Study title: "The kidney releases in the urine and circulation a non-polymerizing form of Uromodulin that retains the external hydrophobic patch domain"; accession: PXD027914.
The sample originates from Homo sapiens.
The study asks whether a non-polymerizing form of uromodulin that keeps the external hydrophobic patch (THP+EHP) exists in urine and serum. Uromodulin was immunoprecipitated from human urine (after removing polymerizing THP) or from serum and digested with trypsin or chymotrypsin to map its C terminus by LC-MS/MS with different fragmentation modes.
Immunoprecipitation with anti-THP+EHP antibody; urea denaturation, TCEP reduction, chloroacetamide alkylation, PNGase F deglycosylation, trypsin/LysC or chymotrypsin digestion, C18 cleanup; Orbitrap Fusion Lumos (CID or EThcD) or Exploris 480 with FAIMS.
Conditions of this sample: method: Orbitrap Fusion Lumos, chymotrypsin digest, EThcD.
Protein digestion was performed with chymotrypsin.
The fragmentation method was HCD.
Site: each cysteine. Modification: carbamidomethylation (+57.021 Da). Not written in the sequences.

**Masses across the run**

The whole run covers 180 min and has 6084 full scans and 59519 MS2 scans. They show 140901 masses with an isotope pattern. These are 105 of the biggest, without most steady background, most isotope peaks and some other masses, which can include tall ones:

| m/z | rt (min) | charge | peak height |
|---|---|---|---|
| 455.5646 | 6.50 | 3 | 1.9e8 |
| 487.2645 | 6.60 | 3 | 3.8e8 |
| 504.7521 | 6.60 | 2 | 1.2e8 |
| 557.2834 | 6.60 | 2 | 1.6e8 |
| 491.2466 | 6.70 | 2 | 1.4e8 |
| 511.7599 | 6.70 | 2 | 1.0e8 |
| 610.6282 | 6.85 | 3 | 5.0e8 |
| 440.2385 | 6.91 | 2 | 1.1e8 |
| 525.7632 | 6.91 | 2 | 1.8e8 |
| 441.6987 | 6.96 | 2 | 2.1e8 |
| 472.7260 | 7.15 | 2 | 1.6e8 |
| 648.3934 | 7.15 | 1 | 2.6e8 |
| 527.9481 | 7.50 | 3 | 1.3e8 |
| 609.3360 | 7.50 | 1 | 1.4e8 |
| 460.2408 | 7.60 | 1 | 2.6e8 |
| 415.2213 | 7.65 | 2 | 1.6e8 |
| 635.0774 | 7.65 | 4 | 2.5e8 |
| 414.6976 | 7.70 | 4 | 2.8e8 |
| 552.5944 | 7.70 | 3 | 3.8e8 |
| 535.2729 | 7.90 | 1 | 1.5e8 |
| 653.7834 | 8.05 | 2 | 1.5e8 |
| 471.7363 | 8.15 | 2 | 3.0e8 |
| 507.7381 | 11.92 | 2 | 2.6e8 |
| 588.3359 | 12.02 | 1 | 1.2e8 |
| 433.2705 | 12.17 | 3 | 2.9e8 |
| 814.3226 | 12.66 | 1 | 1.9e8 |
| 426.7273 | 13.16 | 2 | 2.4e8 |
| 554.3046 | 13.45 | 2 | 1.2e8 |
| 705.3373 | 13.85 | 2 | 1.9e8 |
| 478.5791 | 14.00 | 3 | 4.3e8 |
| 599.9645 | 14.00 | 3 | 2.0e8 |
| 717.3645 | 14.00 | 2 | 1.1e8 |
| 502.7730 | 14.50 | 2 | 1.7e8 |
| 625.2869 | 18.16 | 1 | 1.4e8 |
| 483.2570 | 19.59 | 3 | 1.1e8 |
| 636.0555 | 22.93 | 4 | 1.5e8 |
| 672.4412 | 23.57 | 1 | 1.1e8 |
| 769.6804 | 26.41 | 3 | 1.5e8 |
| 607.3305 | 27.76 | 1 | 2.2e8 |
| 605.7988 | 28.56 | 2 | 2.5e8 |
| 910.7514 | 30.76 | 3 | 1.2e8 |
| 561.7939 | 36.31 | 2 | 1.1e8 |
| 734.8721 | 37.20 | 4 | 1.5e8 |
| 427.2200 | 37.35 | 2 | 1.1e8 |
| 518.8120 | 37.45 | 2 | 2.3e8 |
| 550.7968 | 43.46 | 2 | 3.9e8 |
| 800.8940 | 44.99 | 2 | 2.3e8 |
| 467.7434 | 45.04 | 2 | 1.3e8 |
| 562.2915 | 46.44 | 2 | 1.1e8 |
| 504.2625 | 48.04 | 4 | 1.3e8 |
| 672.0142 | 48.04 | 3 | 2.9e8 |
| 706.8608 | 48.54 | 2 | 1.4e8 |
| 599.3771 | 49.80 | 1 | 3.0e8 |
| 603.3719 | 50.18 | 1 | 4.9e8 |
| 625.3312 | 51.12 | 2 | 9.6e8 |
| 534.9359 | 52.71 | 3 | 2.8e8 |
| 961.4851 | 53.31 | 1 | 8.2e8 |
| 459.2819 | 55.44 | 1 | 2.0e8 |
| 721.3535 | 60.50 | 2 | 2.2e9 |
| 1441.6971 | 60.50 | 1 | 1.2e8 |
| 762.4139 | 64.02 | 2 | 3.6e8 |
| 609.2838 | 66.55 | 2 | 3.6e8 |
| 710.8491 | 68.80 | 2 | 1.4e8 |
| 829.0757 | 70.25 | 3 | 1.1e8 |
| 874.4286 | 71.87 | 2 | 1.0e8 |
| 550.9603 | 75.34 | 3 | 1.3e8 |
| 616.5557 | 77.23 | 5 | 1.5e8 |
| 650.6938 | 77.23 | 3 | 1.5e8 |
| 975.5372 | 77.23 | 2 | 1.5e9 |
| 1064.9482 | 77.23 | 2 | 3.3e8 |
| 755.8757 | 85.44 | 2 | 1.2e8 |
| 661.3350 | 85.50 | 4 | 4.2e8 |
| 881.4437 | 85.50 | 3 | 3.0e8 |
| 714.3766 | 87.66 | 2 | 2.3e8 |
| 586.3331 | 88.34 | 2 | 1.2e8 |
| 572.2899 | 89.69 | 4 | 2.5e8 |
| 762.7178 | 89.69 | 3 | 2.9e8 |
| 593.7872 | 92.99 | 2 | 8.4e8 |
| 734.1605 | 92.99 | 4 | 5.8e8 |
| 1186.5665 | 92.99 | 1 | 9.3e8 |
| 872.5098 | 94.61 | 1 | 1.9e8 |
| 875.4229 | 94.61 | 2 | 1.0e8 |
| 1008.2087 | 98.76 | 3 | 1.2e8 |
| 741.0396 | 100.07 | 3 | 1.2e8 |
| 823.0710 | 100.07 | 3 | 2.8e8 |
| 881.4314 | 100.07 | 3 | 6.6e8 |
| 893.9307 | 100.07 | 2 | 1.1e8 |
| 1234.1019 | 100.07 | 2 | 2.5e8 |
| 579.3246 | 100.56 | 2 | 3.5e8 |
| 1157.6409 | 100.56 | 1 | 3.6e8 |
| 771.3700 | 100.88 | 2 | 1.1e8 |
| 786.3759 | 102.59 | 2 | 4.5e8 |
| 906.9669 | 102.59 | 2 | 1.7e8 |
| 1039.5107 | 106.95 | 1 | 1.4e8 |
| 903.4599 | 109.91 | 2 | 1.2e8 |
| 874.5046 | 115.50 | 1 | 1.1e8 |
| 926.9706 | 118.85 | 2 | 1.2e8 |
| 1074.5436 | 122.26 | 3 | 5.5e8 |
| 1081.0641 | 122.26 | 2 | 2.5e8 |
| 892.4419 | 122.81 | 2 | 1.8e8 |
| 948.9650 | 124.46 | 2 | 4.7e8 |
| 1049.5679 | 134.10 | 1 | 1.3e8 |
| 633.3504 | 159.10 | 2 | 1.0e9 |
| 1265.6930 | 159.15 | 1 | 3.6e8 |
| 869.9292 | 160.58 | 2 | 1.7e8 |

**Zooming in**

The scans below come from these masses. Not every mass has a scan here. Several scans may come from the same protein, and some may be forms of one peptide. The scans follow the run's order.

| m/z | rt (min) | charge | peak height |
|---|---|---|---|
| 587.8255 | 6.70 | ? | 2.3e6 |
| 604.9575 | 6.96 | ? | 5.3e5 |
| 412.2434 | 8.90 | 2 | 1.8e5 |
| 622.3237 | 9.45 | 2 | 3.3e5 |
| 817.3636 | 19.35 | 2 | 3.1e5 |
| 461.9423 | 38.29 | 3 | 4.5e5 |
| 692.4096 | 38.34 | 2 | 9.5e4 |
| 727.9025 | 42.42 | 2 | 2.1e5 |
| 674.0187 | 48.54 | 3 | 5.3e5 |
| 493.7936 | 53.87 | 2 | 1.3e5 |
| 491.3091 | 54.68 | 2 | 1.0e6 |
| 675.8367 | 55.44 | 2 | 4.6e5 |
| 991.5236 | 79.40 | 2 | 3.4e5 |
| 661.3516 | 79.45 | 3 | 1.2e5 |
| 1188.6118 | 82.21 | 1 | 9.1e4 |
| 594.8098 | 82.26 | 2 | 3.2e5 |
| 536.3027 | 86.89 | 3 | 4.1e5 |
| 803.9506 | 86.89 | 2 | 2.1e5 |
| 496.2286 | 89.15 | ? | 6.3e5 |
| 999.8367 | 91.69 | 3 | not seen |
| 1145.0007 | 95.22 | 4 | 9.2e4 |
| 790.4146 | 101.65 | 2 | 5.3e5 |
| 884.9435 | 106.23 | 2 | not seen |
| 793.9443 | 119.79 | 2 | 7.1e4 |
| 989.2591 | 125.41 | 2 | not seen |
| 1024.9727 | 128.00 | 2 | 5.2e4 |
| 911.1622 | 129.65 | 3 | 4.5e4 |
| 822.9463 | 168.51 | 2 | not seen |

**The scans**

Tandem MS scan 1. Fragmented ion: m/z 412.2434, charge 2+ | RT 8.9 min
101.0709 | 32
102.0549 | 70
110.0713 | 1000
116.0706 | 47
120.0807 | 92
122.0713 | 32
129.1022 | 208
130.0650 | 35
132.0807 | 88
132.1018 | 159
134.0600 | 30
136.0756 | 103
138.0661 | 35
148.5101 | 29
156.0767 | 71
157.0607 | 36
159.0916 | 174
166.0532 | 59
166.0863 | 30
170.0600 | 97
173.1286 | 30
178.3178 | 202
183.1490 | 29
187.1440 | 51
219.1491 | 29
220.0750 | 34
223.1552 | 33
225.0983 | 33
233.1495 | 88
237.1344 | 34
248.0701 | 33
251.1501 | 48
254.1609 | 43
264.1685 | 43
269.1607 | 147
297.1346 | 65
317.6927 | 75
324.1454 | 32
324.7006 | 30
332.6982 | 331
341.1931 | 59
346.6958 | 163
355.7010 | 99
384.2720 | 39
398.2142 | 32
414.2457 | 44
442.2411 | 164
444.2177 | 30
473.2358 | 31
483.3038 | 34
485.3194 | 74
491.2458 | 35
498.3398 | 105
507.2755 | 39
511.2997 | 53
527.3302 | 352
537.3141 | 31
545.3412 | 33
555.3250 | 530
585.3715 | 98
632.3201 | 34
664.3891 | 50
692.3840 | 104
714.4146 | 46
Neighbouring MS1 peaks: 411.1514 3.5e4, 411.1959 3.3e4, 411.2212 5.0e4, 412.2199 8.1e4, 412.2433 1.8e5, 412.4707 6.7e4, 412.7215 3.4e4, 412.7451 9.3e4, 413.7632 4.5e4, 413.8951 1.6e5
Match: SPRTIHL - probable
From: Angiotensinogen (AGT, P01019)
Identified fragments: 110.0713 [immonium H] | 132.1018 [y1] | 251.1501 [y2-H2O] | 269.1607 [y2] | 341.1931 [b3] | 346.6958 [b6++] | 414.2457 [a4] | 442.2411 [b4] | 527.3302 [a5] | 537.3141 [b5-H2O] | 555.3250 [b5] | 664.3891 [a6] | 692.3840 [b6]

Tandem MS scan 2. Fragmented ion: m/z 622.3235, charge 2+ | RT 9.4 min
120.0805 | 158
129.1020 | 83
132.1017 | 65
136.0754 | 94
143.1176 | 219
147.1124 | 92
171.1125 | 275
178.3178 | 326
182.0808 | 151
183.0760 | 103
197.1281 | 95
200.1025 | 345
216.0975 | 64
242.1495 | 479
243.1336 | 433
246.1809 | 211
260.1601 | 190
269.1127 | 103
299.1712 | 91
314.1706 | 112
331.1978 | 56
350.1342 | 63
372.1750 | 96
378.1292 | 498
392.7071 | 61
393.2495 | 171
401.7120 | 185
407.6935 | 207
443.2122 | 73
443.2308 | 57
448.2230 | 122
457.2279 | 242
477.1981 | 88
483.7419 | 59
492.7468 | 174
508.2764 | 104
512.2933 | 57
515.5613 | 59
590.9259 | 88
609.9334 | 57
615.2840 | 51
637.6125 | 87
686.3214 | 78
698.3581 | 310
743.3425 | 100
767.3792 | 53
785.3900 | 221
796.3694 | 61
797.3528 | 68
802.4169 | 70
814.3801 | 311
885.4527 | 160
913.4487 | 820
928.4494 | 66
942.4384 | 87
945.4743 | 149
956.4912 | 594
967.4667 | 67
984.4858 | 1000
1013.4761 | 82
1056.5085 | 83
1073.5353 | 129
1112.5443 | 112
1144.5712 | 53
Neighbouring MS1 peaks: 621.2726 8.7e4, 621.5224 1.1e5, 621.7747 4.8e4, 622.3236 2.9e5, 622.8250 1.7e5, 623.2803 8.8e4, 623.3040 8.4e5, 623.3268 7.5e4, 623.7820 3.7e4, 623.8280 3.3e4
Match: VAQGRADSQAQL - secure
From: Angiotensinogen (AGT, P01019)
Identified fragments: 132.1017 [y1] | 143.1176 [a2] | 171.1125 [b2] | 200.1025 [int. AQ] | 216.0975 [int. SQ] | 242.1495 [y2-H2O] | 243.1336 [y2-NH3] | 260.1601 [y2] | 299.1712 [b3] | 314.1706 [y3-NH3] | 331.1978 [y3] | 448.2230 [b9-H2O++] | 457.2279 [b9++] | 483.7419 [b10-H2O++] | 492.7468 [b10++] | 512.2933 [b5] | 698.3581 [b7] | 767.3792 [b8-H2O] | 785.3900 [b8] | 885.4527 [a9] | 913.4487 [b9] | 928.4494 [y9-NH3] | 945.4743 [y9] | 956.4912 [a10] | 967.4667 [b10-NH3] | 984.4858 [b10] | 1056.5085 [y10-NH3] | 1073.5353 [y10] | 1112.5443 [b11] | 1144.5712 [y11]

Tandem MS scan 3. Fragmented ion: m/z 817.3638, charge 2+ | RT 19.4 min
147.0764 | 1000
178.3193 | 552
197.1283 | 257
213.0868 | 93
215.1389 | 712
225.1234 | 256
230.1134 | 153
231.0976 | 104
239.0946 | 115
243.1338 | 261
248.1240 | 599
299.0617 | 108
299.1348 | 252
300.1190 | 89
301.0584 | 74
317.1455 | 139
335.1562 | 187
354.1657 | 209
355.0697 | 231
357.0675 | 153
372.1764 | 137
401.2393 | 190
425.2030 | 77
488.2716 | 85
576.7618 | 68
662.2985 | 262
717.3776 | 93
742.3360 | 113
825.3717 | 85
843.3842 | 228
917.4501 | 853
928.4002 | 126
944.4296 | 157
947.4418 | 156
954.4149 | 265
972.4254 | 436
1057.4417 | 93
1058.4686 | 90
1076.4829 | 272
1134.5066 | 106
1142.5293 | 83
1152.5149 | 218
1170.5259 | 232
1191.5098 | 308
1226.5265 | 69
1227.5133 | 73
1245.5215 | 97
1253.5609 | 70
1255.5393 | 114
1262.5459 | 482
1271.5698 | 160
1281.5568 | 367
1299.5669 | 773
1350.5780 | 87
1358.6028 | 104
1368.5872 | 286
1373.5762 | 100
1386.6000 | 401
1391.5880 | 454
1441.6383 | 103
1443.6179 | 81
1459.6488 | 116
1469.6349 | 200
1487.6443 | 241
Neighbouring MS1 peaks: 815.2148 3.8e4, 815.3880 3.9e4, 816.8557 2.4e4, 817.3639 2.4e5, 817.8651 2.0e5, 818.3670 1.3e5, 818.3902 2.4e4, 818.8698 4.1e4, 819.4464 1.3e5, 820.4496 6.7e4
Match: ELEADEREPTESTQ - secure
From: Angiotensinogen (AGT, P01019)
Identified fragments: 147.0764 [y1] | 215.1389 [a2] | 225.1234 [b2-H2O] | 230.1134 [y2-H2O] | 231.0976 [y2-NH3] | 243.1338 [b2] | 248.1240 [y2] | 317.1455 [y3-H2O] | 335.1562 [y3] | 354.1657 [b3-H2O] | 372.1764 [b3] | 425.2030 [b4-H2O] | 576.7618 [b10-H2O++] | 662.2985 [y6] | 825.3717 [b7-H2O] | 843.3842 [b7] | 944.4296 [a8] | 947.4418 [y8] | 954.4149 [b8-H2O] | 972.4254 [b8] | 1058.4686 [y9-H2O] | 1076.4829 [y9] | 1142.5293 [a10] | 1152.5149 [b10-H2O] | 1170.5259 [b10] | 1191.5098 [y10] | 1245.5215 [y11-NH3] | 1262.5459 [y11] | 1271.5698 [a11] | 1281.5568 [b11-H2O] | 1299.5669 [b11] | 1358.6028 [a12] | 1368.5872 [b12-H2O] | 1373.5762 [y12-H2O] | 1386.6000 [b12] | 1391.5880 [y12] | 1459.6488 [a13] | 1469.6349 [b13-H2O] | 1487.6443 [b13]

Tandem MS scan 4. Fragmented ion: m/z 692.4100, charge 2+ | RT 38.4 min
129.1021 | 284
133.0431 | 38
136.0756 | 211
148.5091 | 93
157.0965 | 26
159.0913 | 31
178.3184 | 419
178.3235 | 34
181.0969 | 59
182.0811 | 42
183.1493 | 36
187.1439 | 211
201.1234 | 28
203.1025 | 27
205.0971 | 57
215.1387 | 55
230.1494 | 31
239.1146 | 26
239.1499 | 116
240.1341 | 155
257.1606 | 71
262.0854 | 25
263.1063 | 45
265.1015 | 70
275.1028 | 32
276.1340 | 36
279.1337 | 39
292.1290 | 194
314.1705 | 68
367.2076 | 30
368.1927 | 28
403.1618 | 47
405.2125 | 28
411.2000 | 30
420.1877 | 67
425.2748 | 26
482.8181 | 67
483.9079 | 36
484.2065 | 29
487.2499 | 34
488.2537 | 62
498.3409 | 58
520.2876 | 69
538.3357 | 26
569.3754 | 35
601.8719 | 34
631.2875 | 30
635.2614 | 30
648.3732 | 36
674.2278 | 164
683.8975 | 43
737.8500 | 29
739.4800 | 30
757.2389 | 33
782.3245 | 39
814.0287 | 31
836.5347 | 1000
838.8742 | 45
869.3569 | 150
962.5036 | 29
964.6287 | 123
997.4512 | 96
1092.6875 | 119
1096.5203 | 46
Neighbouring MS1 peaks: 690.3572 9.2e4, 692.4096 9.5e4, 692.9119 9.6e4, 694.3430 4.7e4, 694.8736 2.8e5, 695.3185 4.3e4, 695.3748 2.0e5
Match: YQQKPGLAPRLL - secure
From: Immunoglobulin kappa variable 3D-20 (IGKV3D-20, A0A0C4DH25)
Identified fragments: 136.0756 [immonium Y] | 275.1028 [b2-NH3] | 292.1290 [b2] | 403.1618 [b3-NH3] | 420.1877 [b3] | 482.8181 [y9++] | 498.3409 [y4] | 538.3357 [y10-NH3++] | 569.3754 [y5] | 683.8975 [p-NH3++] | 739.4800 [y7] | 836.5347 [y8] | 964.6287 [y9] | 1092.6875 [y10]

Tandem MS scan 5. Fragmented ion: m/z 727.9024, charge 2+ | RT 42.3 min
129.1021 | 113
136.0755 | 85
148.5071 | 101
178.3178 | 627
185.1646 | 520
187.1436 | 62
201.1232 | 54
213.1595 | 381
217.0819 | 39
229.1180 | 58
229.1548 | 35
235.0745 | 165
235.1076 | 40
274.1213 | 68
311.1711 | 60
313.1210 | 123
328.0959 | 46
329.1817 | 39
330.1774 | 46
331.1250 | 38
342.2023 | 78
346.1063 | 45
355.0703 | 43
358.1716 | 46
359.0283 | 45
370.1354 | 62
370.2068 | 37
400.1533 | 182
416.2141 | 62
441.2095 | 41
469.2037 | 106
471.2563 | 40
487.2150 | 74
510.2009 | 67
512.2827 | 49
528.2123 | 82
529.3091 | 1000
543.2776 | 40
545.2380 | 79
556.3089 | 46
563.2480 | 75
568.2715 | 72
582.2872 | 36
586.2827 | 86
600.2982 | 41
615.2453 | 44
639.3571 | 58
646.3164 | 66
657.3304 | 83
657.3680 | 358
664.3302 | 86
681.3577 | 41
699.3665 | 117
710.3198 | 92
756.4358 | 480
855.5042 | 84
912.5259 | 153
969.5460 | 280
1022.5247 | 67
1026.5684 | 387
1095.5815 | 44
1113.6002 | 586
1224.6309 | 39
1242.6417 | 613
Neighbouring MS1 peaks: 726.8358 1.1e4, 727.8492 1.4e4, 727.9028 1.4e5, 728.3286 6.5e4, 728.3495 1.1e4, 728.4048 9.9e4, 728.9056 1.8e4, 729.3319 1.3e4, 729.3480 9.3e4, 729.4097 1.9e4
Match: LVESGGGVVQPGRSL - secure
From: Immunoglobulin heavy variable 3-30-3 (IGHV3-30-3, P0DP02) (or a close relative)
Identified fragments: 185.1646 [a2] | 201.1232 [y2-H2O] | 213.1595 [b2] | 217.0819 [int. ES] | 229.1180 [int. VE] | 331.1250 [int. ESGG] | 342.2023 [b3] | 370.2068 [y7-NH3++] | 512.2827 [y5-NH3] | 529.3091 [y5] | 543.2776 [b6] | 582.2872 [b7-H2O] | 600.2982 [b7] | 639.3571 [y6-H2O] | 657.3680 [y6] | 681.3577 [b8-H2O] | 699.3665 [b8] | 756.4358 [y7] | 855.5042 [y8] | 912.5259 [y9] | 969.5460 [y10] | 1026.5684 [y11] | 1095.5815 [y12-H2O] | 1113.6002 [y12] | 1224.6309 [y13-H2O] | 1242.6417 [y13]

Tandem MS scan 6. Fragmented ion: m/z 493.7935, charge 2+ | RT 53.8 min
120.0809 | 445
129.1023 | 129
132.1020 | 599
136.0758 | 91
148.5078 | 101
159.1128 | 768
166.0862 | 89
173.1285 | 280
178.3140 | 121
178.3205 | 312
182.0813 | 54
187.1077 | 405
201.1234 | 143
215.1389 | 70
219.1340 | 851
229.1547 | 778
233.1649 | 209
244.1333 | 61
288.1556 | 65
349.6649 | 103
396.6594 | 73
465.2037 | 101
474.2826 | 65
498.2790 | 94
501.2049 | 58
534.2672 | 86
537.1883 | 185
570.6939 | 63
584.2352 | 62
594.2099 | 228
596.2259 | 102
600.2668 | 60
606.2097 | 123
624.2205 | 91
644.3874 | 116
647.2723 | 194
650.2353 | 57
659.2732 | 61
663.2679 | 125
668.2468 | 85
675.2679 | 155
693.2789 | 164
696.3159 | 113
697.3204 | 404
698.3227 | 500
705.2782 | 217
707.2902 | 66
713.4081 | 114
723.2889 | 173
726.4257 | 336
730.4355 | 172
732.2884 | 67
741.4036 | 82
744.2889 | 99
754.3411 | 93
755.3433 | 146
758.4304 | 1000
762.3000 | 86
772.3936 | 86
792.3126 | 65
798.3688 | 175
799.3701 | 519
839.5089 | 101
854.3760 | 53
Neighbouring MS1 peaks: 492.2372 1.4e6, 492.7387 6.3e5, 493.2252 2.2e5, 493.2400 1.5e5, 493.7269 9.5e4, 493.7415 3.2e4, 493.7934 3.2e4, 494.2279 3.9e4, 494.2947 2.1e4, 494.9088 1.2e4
Match: FLGRVANPL - secure
From: Angiotensinogen (AGT, P01019)
Identified fragments: 120.0809 [immonium F] | 132.1020 [y1] | 229.1547 [y2] | 233.1649 [a2] | 474.2826 [b4] | 644.3874 [b6] | 726.4257 [y7] | 730.4355 [a7] | 741.4036 [b7-NH3] | 758.4304 [b7] | 839.5089 [y8]

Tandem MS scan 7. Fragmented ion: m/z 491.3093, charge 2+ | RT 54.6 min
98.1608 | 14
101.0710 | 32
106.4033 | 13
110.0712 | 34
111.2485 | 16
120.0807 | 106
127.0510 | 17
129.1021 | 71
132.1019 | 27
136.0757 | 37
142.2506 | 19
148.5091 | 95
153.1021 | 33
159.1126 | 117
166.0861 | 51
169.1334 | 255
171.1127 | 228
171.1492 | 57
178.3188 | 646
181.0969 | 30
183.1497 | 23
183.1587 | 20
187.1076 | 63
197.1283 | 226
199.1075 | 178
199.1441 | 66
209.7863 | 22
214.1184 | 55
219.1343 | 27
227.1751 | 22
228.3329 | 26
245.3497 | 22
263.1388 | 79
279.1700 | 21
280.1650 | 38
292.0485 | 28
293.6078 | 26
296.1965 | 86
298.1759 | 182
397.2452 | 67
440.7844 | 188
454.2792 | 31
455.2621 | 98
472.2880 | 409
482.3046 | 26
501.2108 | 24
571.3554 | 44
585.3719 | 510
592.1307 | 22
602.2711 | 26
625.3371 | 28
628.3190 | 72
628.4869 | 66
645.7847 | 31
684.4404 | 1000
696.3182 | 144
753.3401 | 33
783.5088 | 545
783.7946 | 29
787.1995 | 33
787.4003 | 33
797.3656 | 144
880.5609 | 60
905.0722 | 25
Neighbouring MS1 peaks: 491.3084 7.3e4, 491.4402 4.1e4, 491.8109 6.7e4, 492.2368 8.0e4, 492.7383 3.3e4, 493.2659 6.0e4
Match: TPVVLPRSL - secure
From: Angiotensinogen (AGT, P01019)
Identified fragments: 132.1019 [y1] | 169.1334 [int. PV-CO] | 171.1127 [a2] | 171.1492 [int. VV-CO] | 181.0969 [b2-H2O] | 197.1283 [int. PV] | 199.1075 [b2] | 199.1441 [int. VV] | 219.1343 [y2] | 280.1650 [b3-H2O] | 296.1965 [int. PVV] | 298.1759 [b3] | 397.2452 [b4] | 440.7844 [y8++] | 454.2792 [y4-H2O] | 455.2621 [y4-NH3] | 472.2880 [y4] | 482.3046 [p-H2O++] | 585.3719 [y5] | 684.4404 [y6] | 783.5088 [y7] | 880.5609 [y8]

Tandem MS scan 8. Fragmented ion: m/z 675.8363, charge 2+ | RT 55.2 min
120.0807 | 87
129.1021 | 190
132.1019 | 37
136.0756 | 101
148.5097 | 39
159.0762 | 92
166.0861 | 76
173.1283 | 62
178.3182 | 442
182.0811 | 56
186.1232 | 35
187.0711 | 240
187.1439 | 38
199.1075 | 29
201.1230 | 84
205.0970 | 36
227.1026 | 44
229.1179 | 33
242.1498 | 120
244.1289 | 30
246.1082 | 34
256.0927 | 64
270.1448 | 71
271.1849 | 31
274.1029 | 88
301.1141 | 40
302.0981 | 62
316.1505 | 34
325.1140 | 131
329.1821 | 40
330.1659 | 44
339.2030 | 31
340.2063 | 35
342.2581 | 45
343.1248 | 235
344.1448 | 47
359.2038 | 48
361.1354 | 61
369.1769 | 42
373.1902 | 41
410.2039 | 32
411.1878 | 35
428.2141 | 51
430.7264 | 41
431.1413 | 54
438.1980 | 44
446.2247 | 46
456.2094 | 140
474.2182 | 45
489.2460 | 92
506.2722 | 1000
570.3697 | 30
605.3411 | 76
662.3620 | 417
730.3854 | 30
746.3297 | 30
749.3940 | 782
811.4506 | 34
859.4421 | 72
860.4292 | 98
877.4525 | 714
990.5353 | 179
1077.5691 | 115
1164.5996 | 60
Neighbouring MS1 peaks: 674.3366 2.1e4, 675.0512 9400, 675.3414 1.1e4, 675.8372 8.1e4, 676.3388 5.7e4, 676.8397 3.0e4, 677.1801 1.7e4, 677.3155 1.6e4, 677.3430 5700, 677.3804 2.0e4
Match: SASN(deam)LQSGVPSRF - secure
From: Probable non-functional immunoglobulinn kappa variable 1-37 (IGKV1-37, A0A075B6S9)
Identified fragments: 120.0807 [immonium F] | 159.0762 [b2] | 166.0861 [y1] | 201.1230 [int. N(deam)L-CO] | 229.1179 [int. N(deam)L] | 242.1498 [int. LQ] | 244.1289 [int. SGV] | 246.1082 [b3] | 256.0927 [int. ASN(deam)-H2O] | 274.1029 [int. ASN(deam)] | 316.1505 [int. SN(deam)L] | 329.1821 [int. LQS] | 343.1248 [b4-H2O] | 361.1354 [b4] | 446.2247 [a5] | 456.2094 [b5-H2O] | 474.2182 [b5] | 489.2460 [y4-NH3] | 506.2722 [y4] | 605.3411 [y5] | 662.3620 [y6] | 746.3297 [b8] | 749.3940 [y7] | 859.4421 [y8-H2O] | 860.4292 [y8-NH3] | 877.4525 [y8] | 990.5353 [y9]

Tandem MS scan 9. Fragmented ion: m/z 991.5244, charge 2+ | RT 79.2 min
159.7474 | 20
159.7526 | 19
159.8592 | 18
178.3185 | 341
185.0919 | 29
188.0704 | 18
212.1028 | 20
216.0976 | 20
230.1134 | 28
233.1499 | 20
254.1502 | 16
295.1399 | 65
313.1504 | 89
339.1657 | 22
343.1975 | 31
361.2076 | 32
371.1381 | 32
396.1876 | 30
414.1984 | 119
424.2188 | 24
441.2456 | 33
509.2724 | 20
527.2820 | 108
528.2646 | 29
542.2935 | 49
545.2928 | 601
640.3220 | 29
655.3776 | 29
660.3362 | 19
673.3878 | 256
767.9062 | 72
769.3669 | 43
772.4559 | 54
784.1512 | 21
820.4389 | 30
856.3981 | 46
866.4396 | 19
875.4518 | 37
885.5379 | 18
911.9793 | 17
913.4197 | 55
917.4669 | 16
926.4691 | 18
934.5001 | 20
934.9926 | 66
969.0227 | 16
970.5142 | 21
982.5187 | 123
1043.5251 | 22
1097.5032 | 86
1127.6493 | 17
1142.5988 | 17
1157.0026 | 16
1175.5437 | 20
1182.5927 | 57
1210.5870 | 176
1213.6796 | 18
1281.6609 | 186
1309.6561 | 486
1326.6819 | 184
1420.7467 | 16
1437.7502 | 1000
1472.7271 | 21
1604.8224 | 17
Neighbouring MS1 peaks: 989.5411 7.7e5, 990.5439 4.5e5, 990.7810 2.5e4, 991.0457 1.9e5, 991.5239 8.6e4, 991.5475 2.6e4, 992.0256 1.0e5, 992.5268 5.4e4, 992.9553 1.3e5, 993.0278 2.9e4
Match: (ac)-EVQLQESGPSLVKPSQTL - secure
Identified fragments: 185.0919 [int. PS] | 212.1028 [int. QT-H2O] | 216.0976 [int. SQ] | 230.1134 [int. QT] | 233.1499 [y2] | 295.1399 [int. PSQ-H2O] | 313.1504 [int. PSQ] | 343.1975 [y3-H2O] | 361.2076 [y3] | 414.1984 [int. PSQT] | 441.2456 [int. KPSQ] | 527.2820 [y5-H2O] | 528.2646 [y5-NH3] | 545.2928 [y5] | 640.3220 [b5] | 655.3776 [y6-H2O] | 673.3878 [y6] | 767.9062 [b14++] | 769.3669 [b6] | 772.4559 [y7] | 856.3981 [b7] | 866.4396 [b16-H2O++] | 875.4518 [b16++] | 885.5379 [y8] | 913.4197 [b8] | 917.4669 [b17-NH3++] | 982.5187 [p-H2O++] | 1097.5032 [b10] | 1182.5927 [a11] | 1210.5870 [b11] | 1213.6796 [y12] | 1281.6609 [a12] | 1309.6561 [b12] | 1420.7467 [b13-NH3] | 1437.7502 [b13] | 1604.8224 [b15-NH3]

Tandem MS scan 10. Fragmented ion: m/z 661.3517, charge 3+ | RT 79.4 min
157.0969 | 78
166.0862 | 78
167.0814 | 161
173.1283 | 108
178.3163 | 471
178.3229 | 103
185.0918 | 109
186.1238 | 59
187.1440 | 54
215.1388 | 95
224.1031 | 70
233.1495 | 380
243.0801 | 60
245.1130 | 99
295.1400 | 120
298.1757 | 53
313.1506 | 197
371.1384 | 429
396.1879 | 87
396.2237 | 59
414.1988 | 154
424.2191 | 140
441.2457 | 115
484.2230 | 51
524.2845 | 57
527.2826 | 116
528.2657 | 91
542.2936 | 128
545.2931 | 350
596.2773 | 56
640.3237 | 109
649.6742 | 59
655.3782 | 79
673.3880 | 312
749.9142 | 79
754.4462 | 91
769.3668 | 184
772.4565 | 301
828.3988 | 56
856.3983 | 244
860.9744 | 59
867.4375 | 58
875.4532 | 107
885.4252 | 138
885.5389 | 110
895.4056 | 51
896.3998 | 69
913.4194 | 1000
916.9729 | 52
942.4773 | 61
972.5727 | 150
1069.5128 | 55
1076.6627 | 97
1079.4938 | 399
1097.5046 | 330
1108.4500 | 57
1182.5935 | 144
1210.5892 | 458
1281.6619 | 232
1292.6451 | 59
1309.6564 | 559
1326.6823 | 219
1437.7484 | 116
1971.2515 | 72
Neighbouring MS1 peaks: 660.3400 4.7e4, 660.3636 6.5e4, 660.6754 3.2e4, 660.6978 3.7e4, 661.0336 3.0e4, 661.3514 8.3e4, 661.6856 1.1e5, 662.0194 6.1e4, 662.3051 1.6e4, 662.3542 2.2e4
Same neutral mass as scan 9, in a different charge state and at about the same time. Recurring here: that scan's b12, b13, b16++, y2, y5, y6, y7 and y8.
Match: (ac)-EVQLQESGPSLVKPSQTL - secure
Identified fragments: 157.0969 [int. PS-CO] | 167.0814 [int. PS-H2O] | 185.0918 [int. PS] | 215.1388 [y2-H2O] | 233.1495 [y2] | 295.1400 [int. PSQ-H2O] | 298.1757 [int. PSL] | 313.1506 [int. PSQ] | 414.1988 [int. PSQT] | 441.2457 [int. KPSQ] | 527.2826 [y5-H2O] | 528.2657 [y5-NH3] | 545.2931 [y5] | 640.3237 [b5] | 655.3782 [y6-H2O] | 673.3880 [y6] | 754.4462 [y7-H2O] | 769.3668 [b6] | 772.4565 [y7] | 856.3983 [b7] | 875.4532 [b16++] | 885.4252 [a8] | 885.5389 [y8] | 895.4056 [b8-H2O] | 896.3998 [b8-NH3] | 913.4194 [b8] | 916.9729 [b17-H2O++] | 972.5727 [y9] | 1069.5128 [a10] | 1079.4938 [b10-H2O] | 1097.5046 [b10] | 1182.5935 [a11] | 1210.5892 [b11] | 1281.6619 [a12] | 1292.6451 [b12-NH3] | 1309.6564 [b12] | 1437.7484 [b13]

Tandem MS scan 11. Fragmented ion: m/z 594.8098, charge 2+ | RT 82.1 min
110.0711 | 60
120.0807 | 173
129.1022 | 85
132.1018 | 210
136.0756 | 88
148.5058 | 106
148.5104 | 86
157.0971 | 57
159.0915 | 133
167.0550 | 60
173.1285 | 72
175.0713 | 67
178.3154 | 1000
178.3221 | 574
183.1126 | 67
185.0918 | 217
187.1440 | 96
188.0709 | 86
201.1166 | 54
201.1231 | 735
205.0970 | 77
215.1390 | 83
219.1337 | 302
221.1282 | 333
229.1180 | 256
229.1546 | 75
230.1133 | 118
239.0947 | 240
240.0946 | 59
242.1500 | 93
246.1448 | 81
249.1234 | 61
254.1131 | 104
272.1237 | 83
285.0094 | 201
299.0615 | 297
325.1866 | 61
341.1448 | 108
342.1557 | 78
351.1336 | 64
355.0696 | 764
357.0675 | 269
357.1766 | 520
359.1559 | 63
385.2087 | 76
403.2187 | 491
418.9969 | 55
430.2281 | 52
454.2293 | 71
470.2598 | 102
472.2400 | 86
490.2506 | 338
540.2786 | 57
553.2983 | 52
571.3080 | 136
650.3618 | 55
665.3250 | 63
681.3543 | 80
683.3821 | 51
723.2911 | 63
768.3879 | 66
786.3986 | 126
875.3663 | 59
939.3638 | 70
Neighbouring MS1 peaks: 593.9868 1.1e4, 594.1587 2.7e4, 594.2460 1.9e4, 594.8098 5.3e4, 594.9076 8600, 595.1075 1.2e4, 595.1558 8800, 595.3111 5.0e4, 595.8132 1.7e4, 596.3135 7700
Match: DIQLTQSPSSL - secure
From: Probable non-functional immunoglobulinn kappa variable 1-37 (IGKV1-37, A0A075B6S9)
Identified fragments: 132.1018 [y1] | 201.1231 [a2] | 219.1337 [y2] | 229.1180 [b2] | 254.1131 [int. SPS-H2O] | 272.1237 [int. SPS] | 357.1766 [b3] | 359.1559 [int. SPSS] | 385.2087 [y4-H2O] | 403.2187 [y4] | 430.2281 [int. LTQS] | 470.2598 [b4] | 472.2400 [y5-H2O] | 490.2506 [y5] | 553.2983 [b5-H2O] | 571.3080 [b5] | 681.3543 [b6-H2O] | 768.3879 [b7-H2O] | 786.3986 [b7]

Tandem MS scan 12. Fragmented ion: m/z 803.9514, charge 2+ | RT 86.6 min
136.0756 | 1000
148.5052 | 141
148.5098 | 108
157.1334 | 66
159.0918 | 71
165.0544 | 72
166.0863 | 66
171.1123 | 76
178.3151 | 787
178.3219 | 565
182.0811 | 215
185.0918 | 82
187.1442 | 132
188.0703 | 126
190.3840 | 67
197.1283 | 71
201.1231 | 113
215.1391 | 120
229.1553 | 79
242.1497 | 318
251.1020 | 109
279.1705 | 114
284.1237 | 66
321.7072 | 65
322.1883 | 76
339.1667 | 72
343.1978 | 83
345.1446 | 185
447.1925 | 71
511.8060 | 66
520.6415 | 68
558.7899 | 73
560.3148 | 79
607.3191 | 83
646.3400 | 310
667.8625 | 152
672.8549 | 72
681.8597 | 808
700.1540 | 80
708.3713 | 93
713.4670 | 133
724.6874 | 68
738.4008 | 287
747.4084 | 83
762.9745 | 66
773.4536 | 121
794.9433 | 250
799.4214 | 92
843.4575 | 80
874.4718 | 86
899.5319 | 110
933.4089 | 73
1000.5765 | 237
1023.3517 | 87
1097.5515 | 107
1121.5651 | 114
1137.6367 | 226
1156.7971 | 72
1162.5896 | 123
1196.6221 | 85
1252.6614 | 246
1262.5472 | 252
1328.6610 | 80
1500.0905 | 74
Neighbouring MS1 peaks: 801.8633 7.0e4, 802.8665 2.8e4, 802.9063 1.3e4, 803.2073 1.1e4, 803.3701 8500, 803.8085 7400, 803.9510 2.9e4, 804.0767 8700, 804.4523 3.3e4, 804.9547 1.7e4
Match: LGALDHTADRLQAIL - secure
From: Angiotensinogen (AGT, P01019)
Identified fragments: 171.1123 [b2] | 242.1497 [b3] | 560.3148 [y10-H2O++] | 607.3191 [b6] | 646.3400 [b12++] | 672.8549 [b13-H2O++] | 681.8597 [b13++] | 708.3713 [b7] | 713.4670 [y6] | 738.4008 [b14++] | 747.4084 [y14++] | 794.9433 [p-H2O++] | 899.5319 [y8] | 1000.5765 [y9] | 1137.6367 [y10] | 1252.6614 [y11]

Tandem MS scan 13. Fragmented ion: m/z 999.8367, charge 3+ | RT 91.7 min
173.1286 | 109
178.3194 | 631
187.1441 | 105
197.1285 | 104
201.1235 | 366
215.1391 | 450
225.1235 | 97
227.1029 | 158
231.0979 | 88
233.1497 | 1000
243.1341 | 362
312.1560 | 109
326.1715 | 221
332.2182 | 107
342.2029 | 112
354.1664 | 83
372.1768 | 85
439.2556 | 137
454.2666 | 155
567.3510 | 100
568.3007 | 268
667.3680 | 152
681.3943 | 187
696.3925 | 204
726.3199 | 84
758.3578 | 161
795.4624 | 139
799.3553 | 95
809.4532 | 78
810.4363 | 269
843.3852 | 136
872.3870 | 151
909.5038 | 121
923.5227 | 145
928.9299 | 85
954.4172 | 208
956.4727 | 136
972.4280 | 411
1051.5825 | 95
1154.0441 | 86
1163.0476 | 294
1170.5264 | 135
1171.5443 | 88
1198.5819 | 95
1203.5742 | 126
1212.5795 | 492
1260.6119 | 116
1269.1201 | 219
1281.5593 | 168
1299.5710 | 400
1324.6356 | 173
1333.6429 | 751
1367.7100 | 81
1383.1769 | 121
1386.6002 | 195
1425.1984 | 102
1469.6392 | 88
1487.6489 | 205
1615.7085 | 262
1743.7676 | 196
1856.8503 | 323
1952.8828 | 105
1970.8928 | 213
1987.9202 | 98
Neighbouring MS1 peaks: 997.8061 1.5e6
Compared with scan 3, the neutral mass is about 1363.78 Da heavier. Shared peaks include scan 3's b2, b3, b7, b8, b10, b11, b12 and b13.
Match: ELEADEREPTESTQQLNKPEVLEVTL - secure
From: Angiotensinogen (AGT, P01019)
Identified fragments: 173.1286 [int. VT-CO] | 201.1235 [int. VT] | 215.1391 [a2] | 225.1235 [b2-H2O] | 227.1029 [int. EP] | 231.0979 [int. TE] | 233.1497 [y2] | 243.1341 [b2] | 326.1715 [int. PEV] | 332.2182 [y3] | 342.2029 [int. EVL] | 354.1664 [b3-H2O] | 372.1768 [b3] | 439.2556 [int. PEVL] | 454.2666 [int. KPEV] | 568.3007 [int. PEVLE] | 667.3680 [int. PEVLEV] | 799.3553 [b14-H2O++] | 843.3852 [b7] | 872.3870 [b15++] | 928.9299 [b16++] | 954.4172 [b8-H2O] | 972.4280 [b8] | 1154.0441 [b20-H2O++] | 1163.0476 [b20++] | 1170.5264 [b10] | 1203.5742 [b21-H2O++] | 1212.5795 [b21++] | 1260.6119 [b22-NH3++] | 1269.1201 [b22++] | 1281.5593 [b11-H2O] | 1299.5710 [b11] | 1324.6356 [b23-H2O++] | 1333.6429 [b23++] | 1383.1769 [b24++] | 1386.6002 [b12] | 1425.1984 [b25-NH3++] | 1469.6392 [b13-H2O] | 1487.6489 [b13] | 1615.7085 [b14] | 1743.7676 [b15] | 1856.8503 [b16] | 1952.8828 [b17-H2O] | 1970.8928 [b17]

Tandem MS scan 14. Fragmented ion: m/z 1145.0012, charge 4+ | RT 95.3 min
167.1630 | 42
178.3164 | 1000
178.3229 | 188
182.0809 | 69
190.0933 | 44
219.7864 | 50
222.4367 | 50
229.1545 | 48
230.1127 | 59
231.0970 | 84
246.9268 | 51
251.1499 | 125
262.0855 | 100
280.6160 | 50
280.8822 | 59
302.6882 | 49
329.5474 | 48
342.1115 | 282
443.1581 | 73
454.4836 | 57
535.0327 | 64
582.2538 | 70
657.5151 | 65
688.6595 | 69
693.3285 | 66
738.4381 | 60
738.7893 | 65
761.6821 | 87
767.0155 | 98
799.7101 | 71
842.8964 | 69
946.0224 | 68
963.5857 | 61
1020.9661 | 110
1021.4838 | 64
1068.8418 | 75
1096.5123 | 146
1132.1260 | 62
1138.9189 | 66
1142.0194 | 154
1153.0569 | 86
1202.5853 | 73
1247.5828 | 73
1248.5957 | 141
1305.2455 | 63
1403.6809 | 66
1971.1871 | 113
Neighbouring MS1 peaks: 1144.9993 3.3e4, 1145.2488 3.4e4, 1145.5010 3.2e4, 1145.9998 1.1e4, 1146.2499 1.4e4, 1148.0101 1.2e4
Match: no confident match

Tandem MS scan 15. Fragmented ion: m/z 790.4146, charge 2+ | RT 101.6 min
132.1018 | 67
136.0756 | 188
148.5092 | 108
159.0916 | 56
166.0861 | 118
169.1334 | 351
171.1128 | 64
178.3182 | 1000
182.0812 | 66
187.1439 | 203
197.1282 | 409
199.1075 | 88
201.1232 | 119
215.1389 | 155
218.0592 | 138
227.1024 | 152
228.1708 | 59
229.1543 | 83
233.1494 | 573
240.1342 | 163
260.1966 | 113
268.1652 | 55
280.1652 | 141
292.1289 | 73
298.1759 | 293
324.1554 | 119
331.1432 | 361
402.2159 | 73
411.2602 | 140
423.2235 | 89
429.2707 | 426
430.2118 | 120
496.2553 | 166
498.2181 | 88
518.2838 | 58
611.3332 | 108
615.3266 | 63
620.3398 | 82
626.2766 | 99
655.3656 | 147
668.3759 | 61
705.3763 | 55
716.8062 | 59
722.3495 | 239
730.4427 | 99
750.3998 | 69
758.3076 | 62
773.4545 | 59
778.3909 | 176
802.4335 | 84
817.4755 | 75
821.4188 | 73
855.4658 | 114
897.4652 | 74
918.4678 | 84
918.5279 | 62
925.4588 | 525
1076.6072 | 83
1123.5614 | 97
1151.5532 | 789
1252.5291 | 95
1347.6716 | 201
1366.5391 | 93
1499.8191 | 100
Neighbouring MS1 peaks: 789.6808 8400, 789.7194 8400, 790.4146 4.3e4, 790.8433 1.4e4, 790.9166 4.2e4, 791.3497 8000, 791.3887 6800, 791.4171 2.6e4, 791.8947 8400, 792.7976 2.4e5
Match: GCLVKGYFPEPVTL - secure
Identified fragments: 132.1018 [y1] | 136.0756 [immonium Y] | 215.1389 [y2-H2O] | 218.0592 [b2] | 233.1494 [y2] | 280.1652 [int. PVT-H2O] | 298.1759 [int. PVT] | 324.1554 [int. PEP] | 331.1432 [b3] | 402.2159 [a4] | 411.2602 [y4-H2O] | 423.2235 [int. PEPV] | 429.2707 [y4] | 430.2118 [b4] | 496.2553 [int. KGYF] | 615.3266 [b6] | 655.3656 [y6] | 750.3998 [a7] | 778.3909 [b7] | 802.4335 [y7] | 897.4652 [a8] | 925.4588 [b8] | 1123.5614 [a10] | 1151.5532 [b10] | 1347.6716 [b12]

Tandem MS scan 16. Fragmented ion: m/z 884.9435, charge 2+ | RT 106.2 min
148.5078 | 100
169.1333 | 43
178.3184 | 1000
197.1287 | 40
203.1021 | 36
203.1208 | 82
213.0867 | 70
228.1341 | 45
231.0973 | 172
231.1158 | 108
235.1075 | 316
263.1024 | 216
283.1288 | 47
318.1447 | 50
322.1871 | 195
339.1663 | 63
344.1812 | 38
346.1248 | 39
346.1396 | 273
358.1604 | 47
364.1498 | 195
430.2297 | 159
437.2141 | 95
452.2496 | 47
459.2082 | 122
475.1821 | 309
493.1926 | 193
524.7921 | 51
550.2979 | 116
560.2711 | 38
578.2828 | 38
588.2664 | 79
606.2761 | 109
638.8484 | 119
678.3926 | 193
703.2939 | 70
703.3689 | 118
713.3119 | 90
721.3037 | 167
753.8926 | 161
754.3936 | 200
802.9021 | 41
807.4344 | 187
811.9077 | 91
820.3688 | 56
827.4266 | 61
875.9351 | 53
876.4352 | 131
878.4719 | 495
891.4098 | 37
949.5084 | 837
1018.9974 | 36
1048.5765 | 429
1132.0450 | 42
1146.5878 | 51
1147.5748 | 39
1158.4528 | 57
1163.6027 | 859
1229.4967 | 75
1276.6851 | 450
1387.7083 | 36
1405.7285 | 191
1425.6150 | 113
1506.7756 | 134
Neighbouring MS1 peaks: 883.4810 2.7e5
Match: DFTELDVAAEKIDRF - secure
From: Angiotensinogen (AGT, P01019)
Identified fragments: 203.1021 [int. TE-CO] | 213.0867 [int. TE-H2O] | 231.0973 [int. TE] | 235.1075 [a2] | 263.1024 [b2] | 322.1871 [y2] | 344.1812 [int. TEL] | 346.1396 [b3-H2O] | 358.1604 [int. ELD] | 364.1498 [b3] | 437.2141 [y3] | 459.2082 [int. TELD] | 475.1821 [b4-H2O] | 493.1926 [b4] | 524.7921 [y9++] | 550.2979 [y4] | 578.2828 [a5] | 588.2664 [b5-H2O] | 606.2761 [b5] | 638.8484 [y11++] | 678.3926 [y5] | 703.2939 [b6-H2O] | 703.3689 [y12++] | 721.3037 [b6] | 753.8926 [y13++] | 754.3936 [y13++ isotope] | 807.4344 [y6] | 820.3688 [b7] | 827.4266 [y14++] | 875.9351 [p-H2O++] | 876.4352 [p-NH3++] | 878.4719 [y7] | 891.4098 [b8] | 949.5084 [y8] | 1048.5765 [y9] | 1146.5878 [y10-NH3] | 1163.6027 [y10] | 1276.6851 [y11] | 1387.7083 [y12-H2O] | 1405.7285 [y12] | 1506.7756 [y13]

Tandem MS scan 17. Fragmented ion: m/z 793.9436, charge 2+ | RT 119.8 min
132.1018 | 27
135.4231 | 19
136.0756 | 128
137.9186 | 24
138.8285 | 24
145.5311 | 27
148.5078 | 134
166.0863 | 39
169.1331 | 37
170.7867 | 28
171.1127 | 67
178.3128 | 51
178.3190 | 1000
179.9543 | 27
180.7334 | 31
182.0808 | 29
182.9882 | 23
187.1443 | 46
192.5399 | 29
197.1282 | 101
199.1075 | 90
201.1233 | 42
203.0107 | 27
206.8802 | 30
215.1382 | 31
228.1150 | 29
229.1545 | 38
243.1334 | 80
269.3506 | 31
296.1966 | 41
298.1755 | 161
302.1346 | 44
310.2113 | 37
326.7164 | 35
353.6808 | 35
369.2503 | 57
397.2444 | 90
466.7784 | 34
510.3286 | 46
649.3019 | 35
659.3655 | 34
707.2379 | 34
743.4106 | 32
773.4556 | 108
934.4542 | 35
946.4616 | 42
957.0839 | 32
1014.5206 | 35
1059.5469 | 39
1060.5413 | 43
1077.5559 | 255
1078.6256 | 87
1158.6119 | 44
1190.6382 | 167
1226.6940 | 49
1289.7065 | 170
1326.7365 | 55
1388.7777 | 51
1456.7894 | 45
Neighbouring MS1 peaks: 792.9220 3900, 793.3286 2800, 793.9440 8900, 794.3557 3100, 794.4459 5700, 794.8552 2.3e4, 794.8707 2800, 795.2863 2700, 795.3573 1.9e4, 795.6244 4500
Compared with scan 7, this peptide measures about 605.27 Da heavier. Recurring here: scan 7's b2, b3, b4 and y1. Shifted by that mass: scan 7's y4 to 1077.5559 (y9 here), y5 to 1190.6382 (y10 here), y6 to 1289.7065 (y11 here), y7 to 1388.7777 (y12 here).
Match: TPVVLPRSLDFTEL - secure
From: Angiotensinogen (AGT, P01019)
Identified fragments: 132.1018 [y1] | 171.1127 [a2] | 199.1075 [b2] | 243.1334 [y2-H2O] | 296.1966 [int. PVV] | 298.1755 [b3] | 310.2113 [int. VLP] | 369.2503 [a4] | 397.2444 [b4] | 510.3286 [b5] | 1059.5469 [y9-H2O] | 1060.5413 [y9-H2O isotope] | 1077.5559 [y9] | 1078.6256 [b10] | 1190.6382 [y10] | 1289.7065 [y11] | 1326.7365 [b12] | 1388.7777 [y12]

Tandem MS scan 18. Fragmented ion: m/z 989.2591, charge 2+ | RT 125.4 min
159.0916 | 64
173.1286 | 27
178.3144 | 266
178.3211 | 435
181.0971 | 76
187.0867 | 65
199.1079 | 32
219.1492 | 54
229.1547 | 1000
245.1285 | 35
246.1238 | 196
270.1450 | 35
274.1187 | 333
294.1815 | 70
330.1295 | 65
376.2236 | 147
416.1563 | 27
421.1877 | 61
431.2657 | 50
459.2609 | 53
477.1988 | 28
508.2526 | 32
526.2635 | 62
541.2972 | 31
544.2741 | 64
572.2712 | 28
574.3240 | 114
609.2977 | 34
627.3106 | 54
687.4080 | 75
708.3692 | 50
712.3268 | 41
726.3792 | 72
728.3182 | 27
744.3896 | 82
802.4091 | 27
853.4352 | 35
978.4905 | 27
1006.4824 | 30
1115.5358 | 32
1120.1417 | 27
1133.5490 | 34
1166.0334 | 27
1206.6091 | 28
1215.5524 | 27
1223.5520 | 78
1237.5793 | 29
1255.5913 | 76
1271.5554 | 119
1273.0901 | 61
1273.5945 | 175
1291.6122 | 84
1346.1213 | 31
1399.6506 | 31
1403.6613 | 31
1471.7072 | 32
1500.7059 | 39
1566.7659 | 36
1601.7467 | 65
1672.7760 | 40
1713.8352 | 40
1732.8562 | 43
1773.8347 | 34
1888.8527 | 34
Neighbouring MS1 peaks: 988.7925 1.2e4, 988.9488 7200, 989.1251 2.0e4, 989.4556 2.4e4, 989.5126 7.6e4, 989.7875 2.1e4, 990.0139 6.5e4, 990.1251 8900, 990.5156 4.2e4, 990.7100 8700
Match: no peptide assigned

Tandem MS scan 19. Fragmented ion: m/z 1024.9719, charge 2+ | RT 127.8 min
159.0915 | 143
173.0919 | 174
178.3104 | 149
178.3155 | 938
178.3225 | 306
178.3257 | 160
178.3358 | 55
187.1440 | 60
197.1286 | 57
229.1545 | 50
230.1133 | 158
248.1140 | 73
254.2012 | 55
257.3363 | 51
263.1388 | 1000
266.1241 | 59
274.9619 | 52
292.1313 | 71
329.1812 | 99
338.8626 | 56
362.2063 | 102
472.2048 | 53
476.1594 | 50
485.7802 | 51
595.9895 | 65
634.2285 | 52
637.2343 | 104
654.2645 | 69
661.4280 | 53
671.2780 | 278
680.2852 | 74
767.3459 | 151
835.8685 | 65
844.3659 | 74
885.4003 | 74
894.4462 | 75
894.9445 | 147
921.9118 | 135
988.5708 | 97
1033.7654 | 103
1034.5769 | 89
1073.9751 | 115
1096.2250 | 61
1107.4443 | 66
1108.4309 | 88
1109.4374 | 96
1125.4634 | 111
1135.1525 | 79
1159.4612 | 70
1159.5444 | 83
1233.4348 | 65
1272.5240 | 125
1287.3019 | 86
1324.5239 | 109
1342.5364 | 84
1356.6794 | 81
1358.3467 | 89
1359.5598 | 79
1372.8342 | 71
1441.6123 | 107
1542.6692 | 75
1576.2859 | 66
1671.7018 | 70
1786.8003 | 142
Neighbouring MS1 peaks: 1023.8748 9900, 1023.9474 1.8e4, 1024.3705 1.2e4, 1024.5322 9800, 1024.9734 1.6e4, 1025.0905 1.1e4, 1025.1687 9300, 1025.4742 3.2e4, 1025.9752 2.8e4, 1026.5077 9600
Match: QHWSDIQDN(deam)FSVTQVPF - favoured; alternatively QHWSDIQ(deam)DNFSVTQVPF - outside chance
Too few site-determining ions to place the modification firmly.
From: Angiotensinogen (AGT, P01019)
Identified fragments, taking the likeliest candidate: 159.0915 [immonium W] | 197.1286 [int. VP] | 230.1133 [int. TQ] | 248.1140 [b2-H2O] | 263.1388 [y2] | 266.1241 [b2] | 329.1812 [int. VTQ] | 362.2063 [y3] | 472.2048 [int. DIQD] | 637.2343 [b5-NH3] | 654.2645 [b5] | 671.2780 [b11-H2O++] | 680.2852 [b11++] | 767.3459 [b6] | 844.3659 [b14++] | 1107.4443 [b9-H2O] | 1108.4309 [b9-NH3] | 1109.4374 [b9-NH3 isotope] | 1125.4634 [b9] | 1272.5240 [b10] | 1342.5364 [b11-NH3] | 1359.5598 [b11] | 1441.6123 [b12-NH3] | 1786.8003 [b15]

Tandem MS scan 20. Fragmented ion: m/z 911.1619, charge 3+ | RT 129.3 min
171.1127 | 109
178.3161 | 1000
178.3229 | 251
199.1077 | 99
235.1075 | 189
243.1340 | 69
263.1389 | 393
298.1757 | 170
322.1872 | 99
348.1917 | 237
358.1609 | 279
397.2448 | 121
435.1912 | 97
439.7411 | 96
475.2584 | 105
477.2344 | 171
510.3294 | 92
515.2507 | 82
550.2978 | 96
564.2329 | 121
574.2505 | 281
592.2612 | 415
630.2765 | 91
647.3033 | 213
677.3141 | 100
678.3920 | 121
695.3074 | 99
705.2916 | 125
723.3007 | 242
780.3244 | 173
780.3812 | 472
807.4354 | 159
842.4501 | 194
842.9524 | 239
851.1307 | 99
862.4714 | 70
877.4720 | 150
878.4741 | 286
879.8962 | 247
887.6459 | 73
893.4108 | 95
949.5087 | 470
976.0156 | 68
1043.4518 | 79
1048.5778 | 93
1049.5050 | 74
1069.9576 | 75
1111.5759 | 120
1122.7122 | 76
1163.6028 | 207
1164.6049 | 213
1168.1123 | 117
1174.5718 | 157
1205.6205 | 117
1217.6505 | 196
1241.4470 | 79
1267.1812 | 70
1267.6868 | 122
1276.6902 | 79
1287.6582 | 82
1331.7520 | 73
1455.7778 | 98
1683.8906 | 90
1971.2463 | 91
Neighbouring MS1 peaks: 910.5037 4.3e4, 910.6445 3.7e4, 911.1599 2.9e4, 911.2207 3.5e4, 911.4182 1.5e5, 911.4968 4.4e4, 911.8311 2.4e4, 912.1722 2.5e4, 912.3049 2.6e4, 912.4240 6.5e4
Compared with scan 16, this peptide measures about 962.59 Da heavier. Recurring here: that scan's y4, y5, y6, y7, y8, y9, y10 and y11. Shifted by that mass: that scan's b4 to 1455.7778 (b13 here), b6 to 1683.8906 (b15 here).
Match: TPVVLPRSLDFTELDVAAEKIDRF - secure
From: Angiotensinogen (AGT, P01019)
Identified fragments: 171.1127 [a2] | 199.1077 [b2] | 298.1757 [b3] | 322.1872 [y2] | 358.1609 [int. ELD] | 397.2448 [b4] | 439.7411 [y7++] | 475.2584 [y8++] | 477.2344 [int. LDFT] | 510.3294 [b5] | 550.2978 [y4] | 678.3920 [y5] | 807.4354 [y6] | 842.4501 [b15++] | 842.9524 [b15++ isotope] | 877.4720 [y23+++] | 878.4741 [y7] | 949.5087 [y8] | 1048.5778 [y9] | 1111.5759 [y19++] | 1163.6028 [y10] | 1164.6049 [y10 isotope] | 1168.1123 [y20++] | 1217.6505 [y21++] | 1267.1812 [y22++] | 1267.6868 [y22++ isotope] | 1276.6902 [y11] | 1455.7778 [b13] | 1683.8906 [b15]

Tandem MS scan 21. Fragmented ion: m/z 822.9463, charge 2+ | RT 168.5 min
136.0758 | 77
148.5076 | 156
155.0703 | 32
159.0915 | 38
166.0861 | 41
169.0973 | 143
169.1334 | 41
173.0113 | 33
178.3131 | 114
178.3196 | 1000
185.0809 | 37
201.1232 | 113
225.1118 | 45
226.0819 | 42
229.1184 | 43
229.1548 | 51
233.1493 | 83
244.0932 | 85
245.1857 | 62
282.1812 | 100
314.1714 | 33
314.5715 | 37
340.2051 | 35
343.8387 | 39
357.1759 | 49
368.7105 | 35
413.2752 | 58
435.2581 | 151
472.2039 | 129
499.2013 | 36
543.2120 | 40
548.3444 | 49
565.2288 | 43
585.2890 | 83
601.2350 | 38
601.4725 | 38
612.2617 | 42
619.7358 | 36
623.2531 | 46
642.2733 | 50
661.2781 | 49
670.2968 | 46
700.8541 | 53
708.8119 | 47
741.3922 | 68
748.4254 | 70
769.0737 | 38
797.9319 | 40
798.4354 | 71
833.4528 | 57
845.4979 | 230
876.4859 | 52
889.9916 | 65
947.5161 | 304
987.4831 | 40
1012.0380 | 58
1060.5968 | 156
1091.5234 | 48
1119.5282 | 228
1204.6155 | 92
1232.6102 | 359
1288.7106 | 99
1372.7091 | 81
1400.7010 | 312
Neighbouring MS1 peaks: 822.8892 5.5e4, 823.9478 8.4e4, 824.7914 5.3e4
Match: DLQDLLAQAELPAIL, carrying a sodium ion in place of a proton (+21.982 Da) at an undetermined site - probable
From: Angiotensinogen (AGT, P01019)
Identified fragments: 201.1232 [a2] | 229.1184 [b2] | 245.1857 [y2] | 282.1812 [int. LPA] | 357.1759 [b3] | 413.2752 [y4] | 472.2039 [b4] | 585.2890 [b5] | 748.4254 [y7] | 876.4859 [y8] | 947.5161 [y9] | 1060.5968 [y10] | 1119.5282 [b10] | 1204.6155 [a11] | 1232.6102 [b11] | 1288.7106 [y12] | 1372.7091 [a13] | 1400.7010 [b13]

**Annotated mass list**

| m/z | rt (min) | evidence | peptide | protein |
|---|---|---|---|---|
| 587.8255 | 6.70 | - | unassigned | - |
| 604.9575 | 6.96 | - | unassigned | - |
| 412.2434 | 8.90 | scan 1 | SPRTIHL | AGT |
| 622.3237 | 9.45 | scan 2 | VAQGRADSQAQL | AGT |
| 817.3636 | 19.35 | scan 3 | ELEADEREPTESTQ | AGT |
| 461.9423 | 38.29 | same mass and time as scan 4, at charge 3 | YQQKPGLAPRLL | IGKV3D-20 |
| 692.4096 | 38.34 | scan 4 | YQQKPGLAPRLL | IGKV3D-20 |
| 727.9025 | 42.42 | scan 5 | LVESGGGVVQPGRSL | IGHV3-30-3 (or a close relative) |
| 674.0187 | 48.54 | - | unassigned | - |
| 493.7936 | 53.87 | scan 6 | FLGRVANPL | AGT |
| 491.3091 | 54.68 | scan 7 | TPVVLPRSL | AGT |
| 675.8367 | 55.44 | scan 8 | SASN(deam)LQSGVPSRF | IGKV1-37 |
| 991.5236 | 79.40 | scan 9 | (ac)-EVQLQESGPSLVKPSQTL | - |
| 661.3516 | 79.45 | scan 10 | (ac)-EVQLQESGPSLVKPSQTL | - |
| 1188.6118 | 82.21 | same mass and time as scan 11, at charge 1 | DIQLTQSPSSL | IGKV1-37 |
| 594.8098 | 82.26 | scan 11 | DIQLTQSPSSL | IGKV1-37 |
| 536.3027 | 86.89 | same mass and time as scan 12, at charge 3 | LGALDHTADRLQAIL | AGT |
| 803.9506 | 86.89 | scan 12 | LGALDHTADRLQAIL | AGT |
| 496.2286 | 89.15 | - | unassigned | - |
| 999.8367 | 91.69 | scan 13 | ELEADEREPTESTQQLNKPEVLEVTL | AGT |
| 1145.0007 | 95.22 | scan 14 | unassigned | - |
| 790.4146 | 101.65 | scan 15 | GCLVKGYFPEPVTL | - |
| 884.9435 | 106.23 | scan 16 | DFTELDVAAEKIDRF | AGT |
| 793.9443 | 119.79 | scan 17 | TPVVLPRSLDFTEL | AGT |
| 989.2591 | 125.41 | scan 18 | unassigned | - |
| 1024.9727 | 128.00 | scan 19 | QHWSDIQDN(deam)FSVTQVPF (site uncertain) | AGT |
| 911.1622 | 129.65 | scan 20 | TPVVLPRSLDFTELDVAAEKIDRF | AGT |
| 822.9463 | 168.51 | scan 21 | DLQDLLAQAELPAIL with a sodium ion in place of a proton (+21.982 Da); the site is not settled | AGT |

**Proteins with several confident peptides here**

- Scans 1, 2, 3, 6, 7, 12, 13, 16, 17, 19, 20 and 21: 12 peptides of Angiotensinogen (AGT, P01019). These scans cover residues 139-153, 183-194, 222-245, 311-327, 364-370, 382-396, 422-447 and 465-473 of its 476 residues.
- Scans 8 and 11: 2 peptides of Probable non-functional immunoglobulinn kappa variable 1-37 (IGKV1-37, A0A075B6S9). These scans cover residues 23-33 and 72-84 of its 117 residues.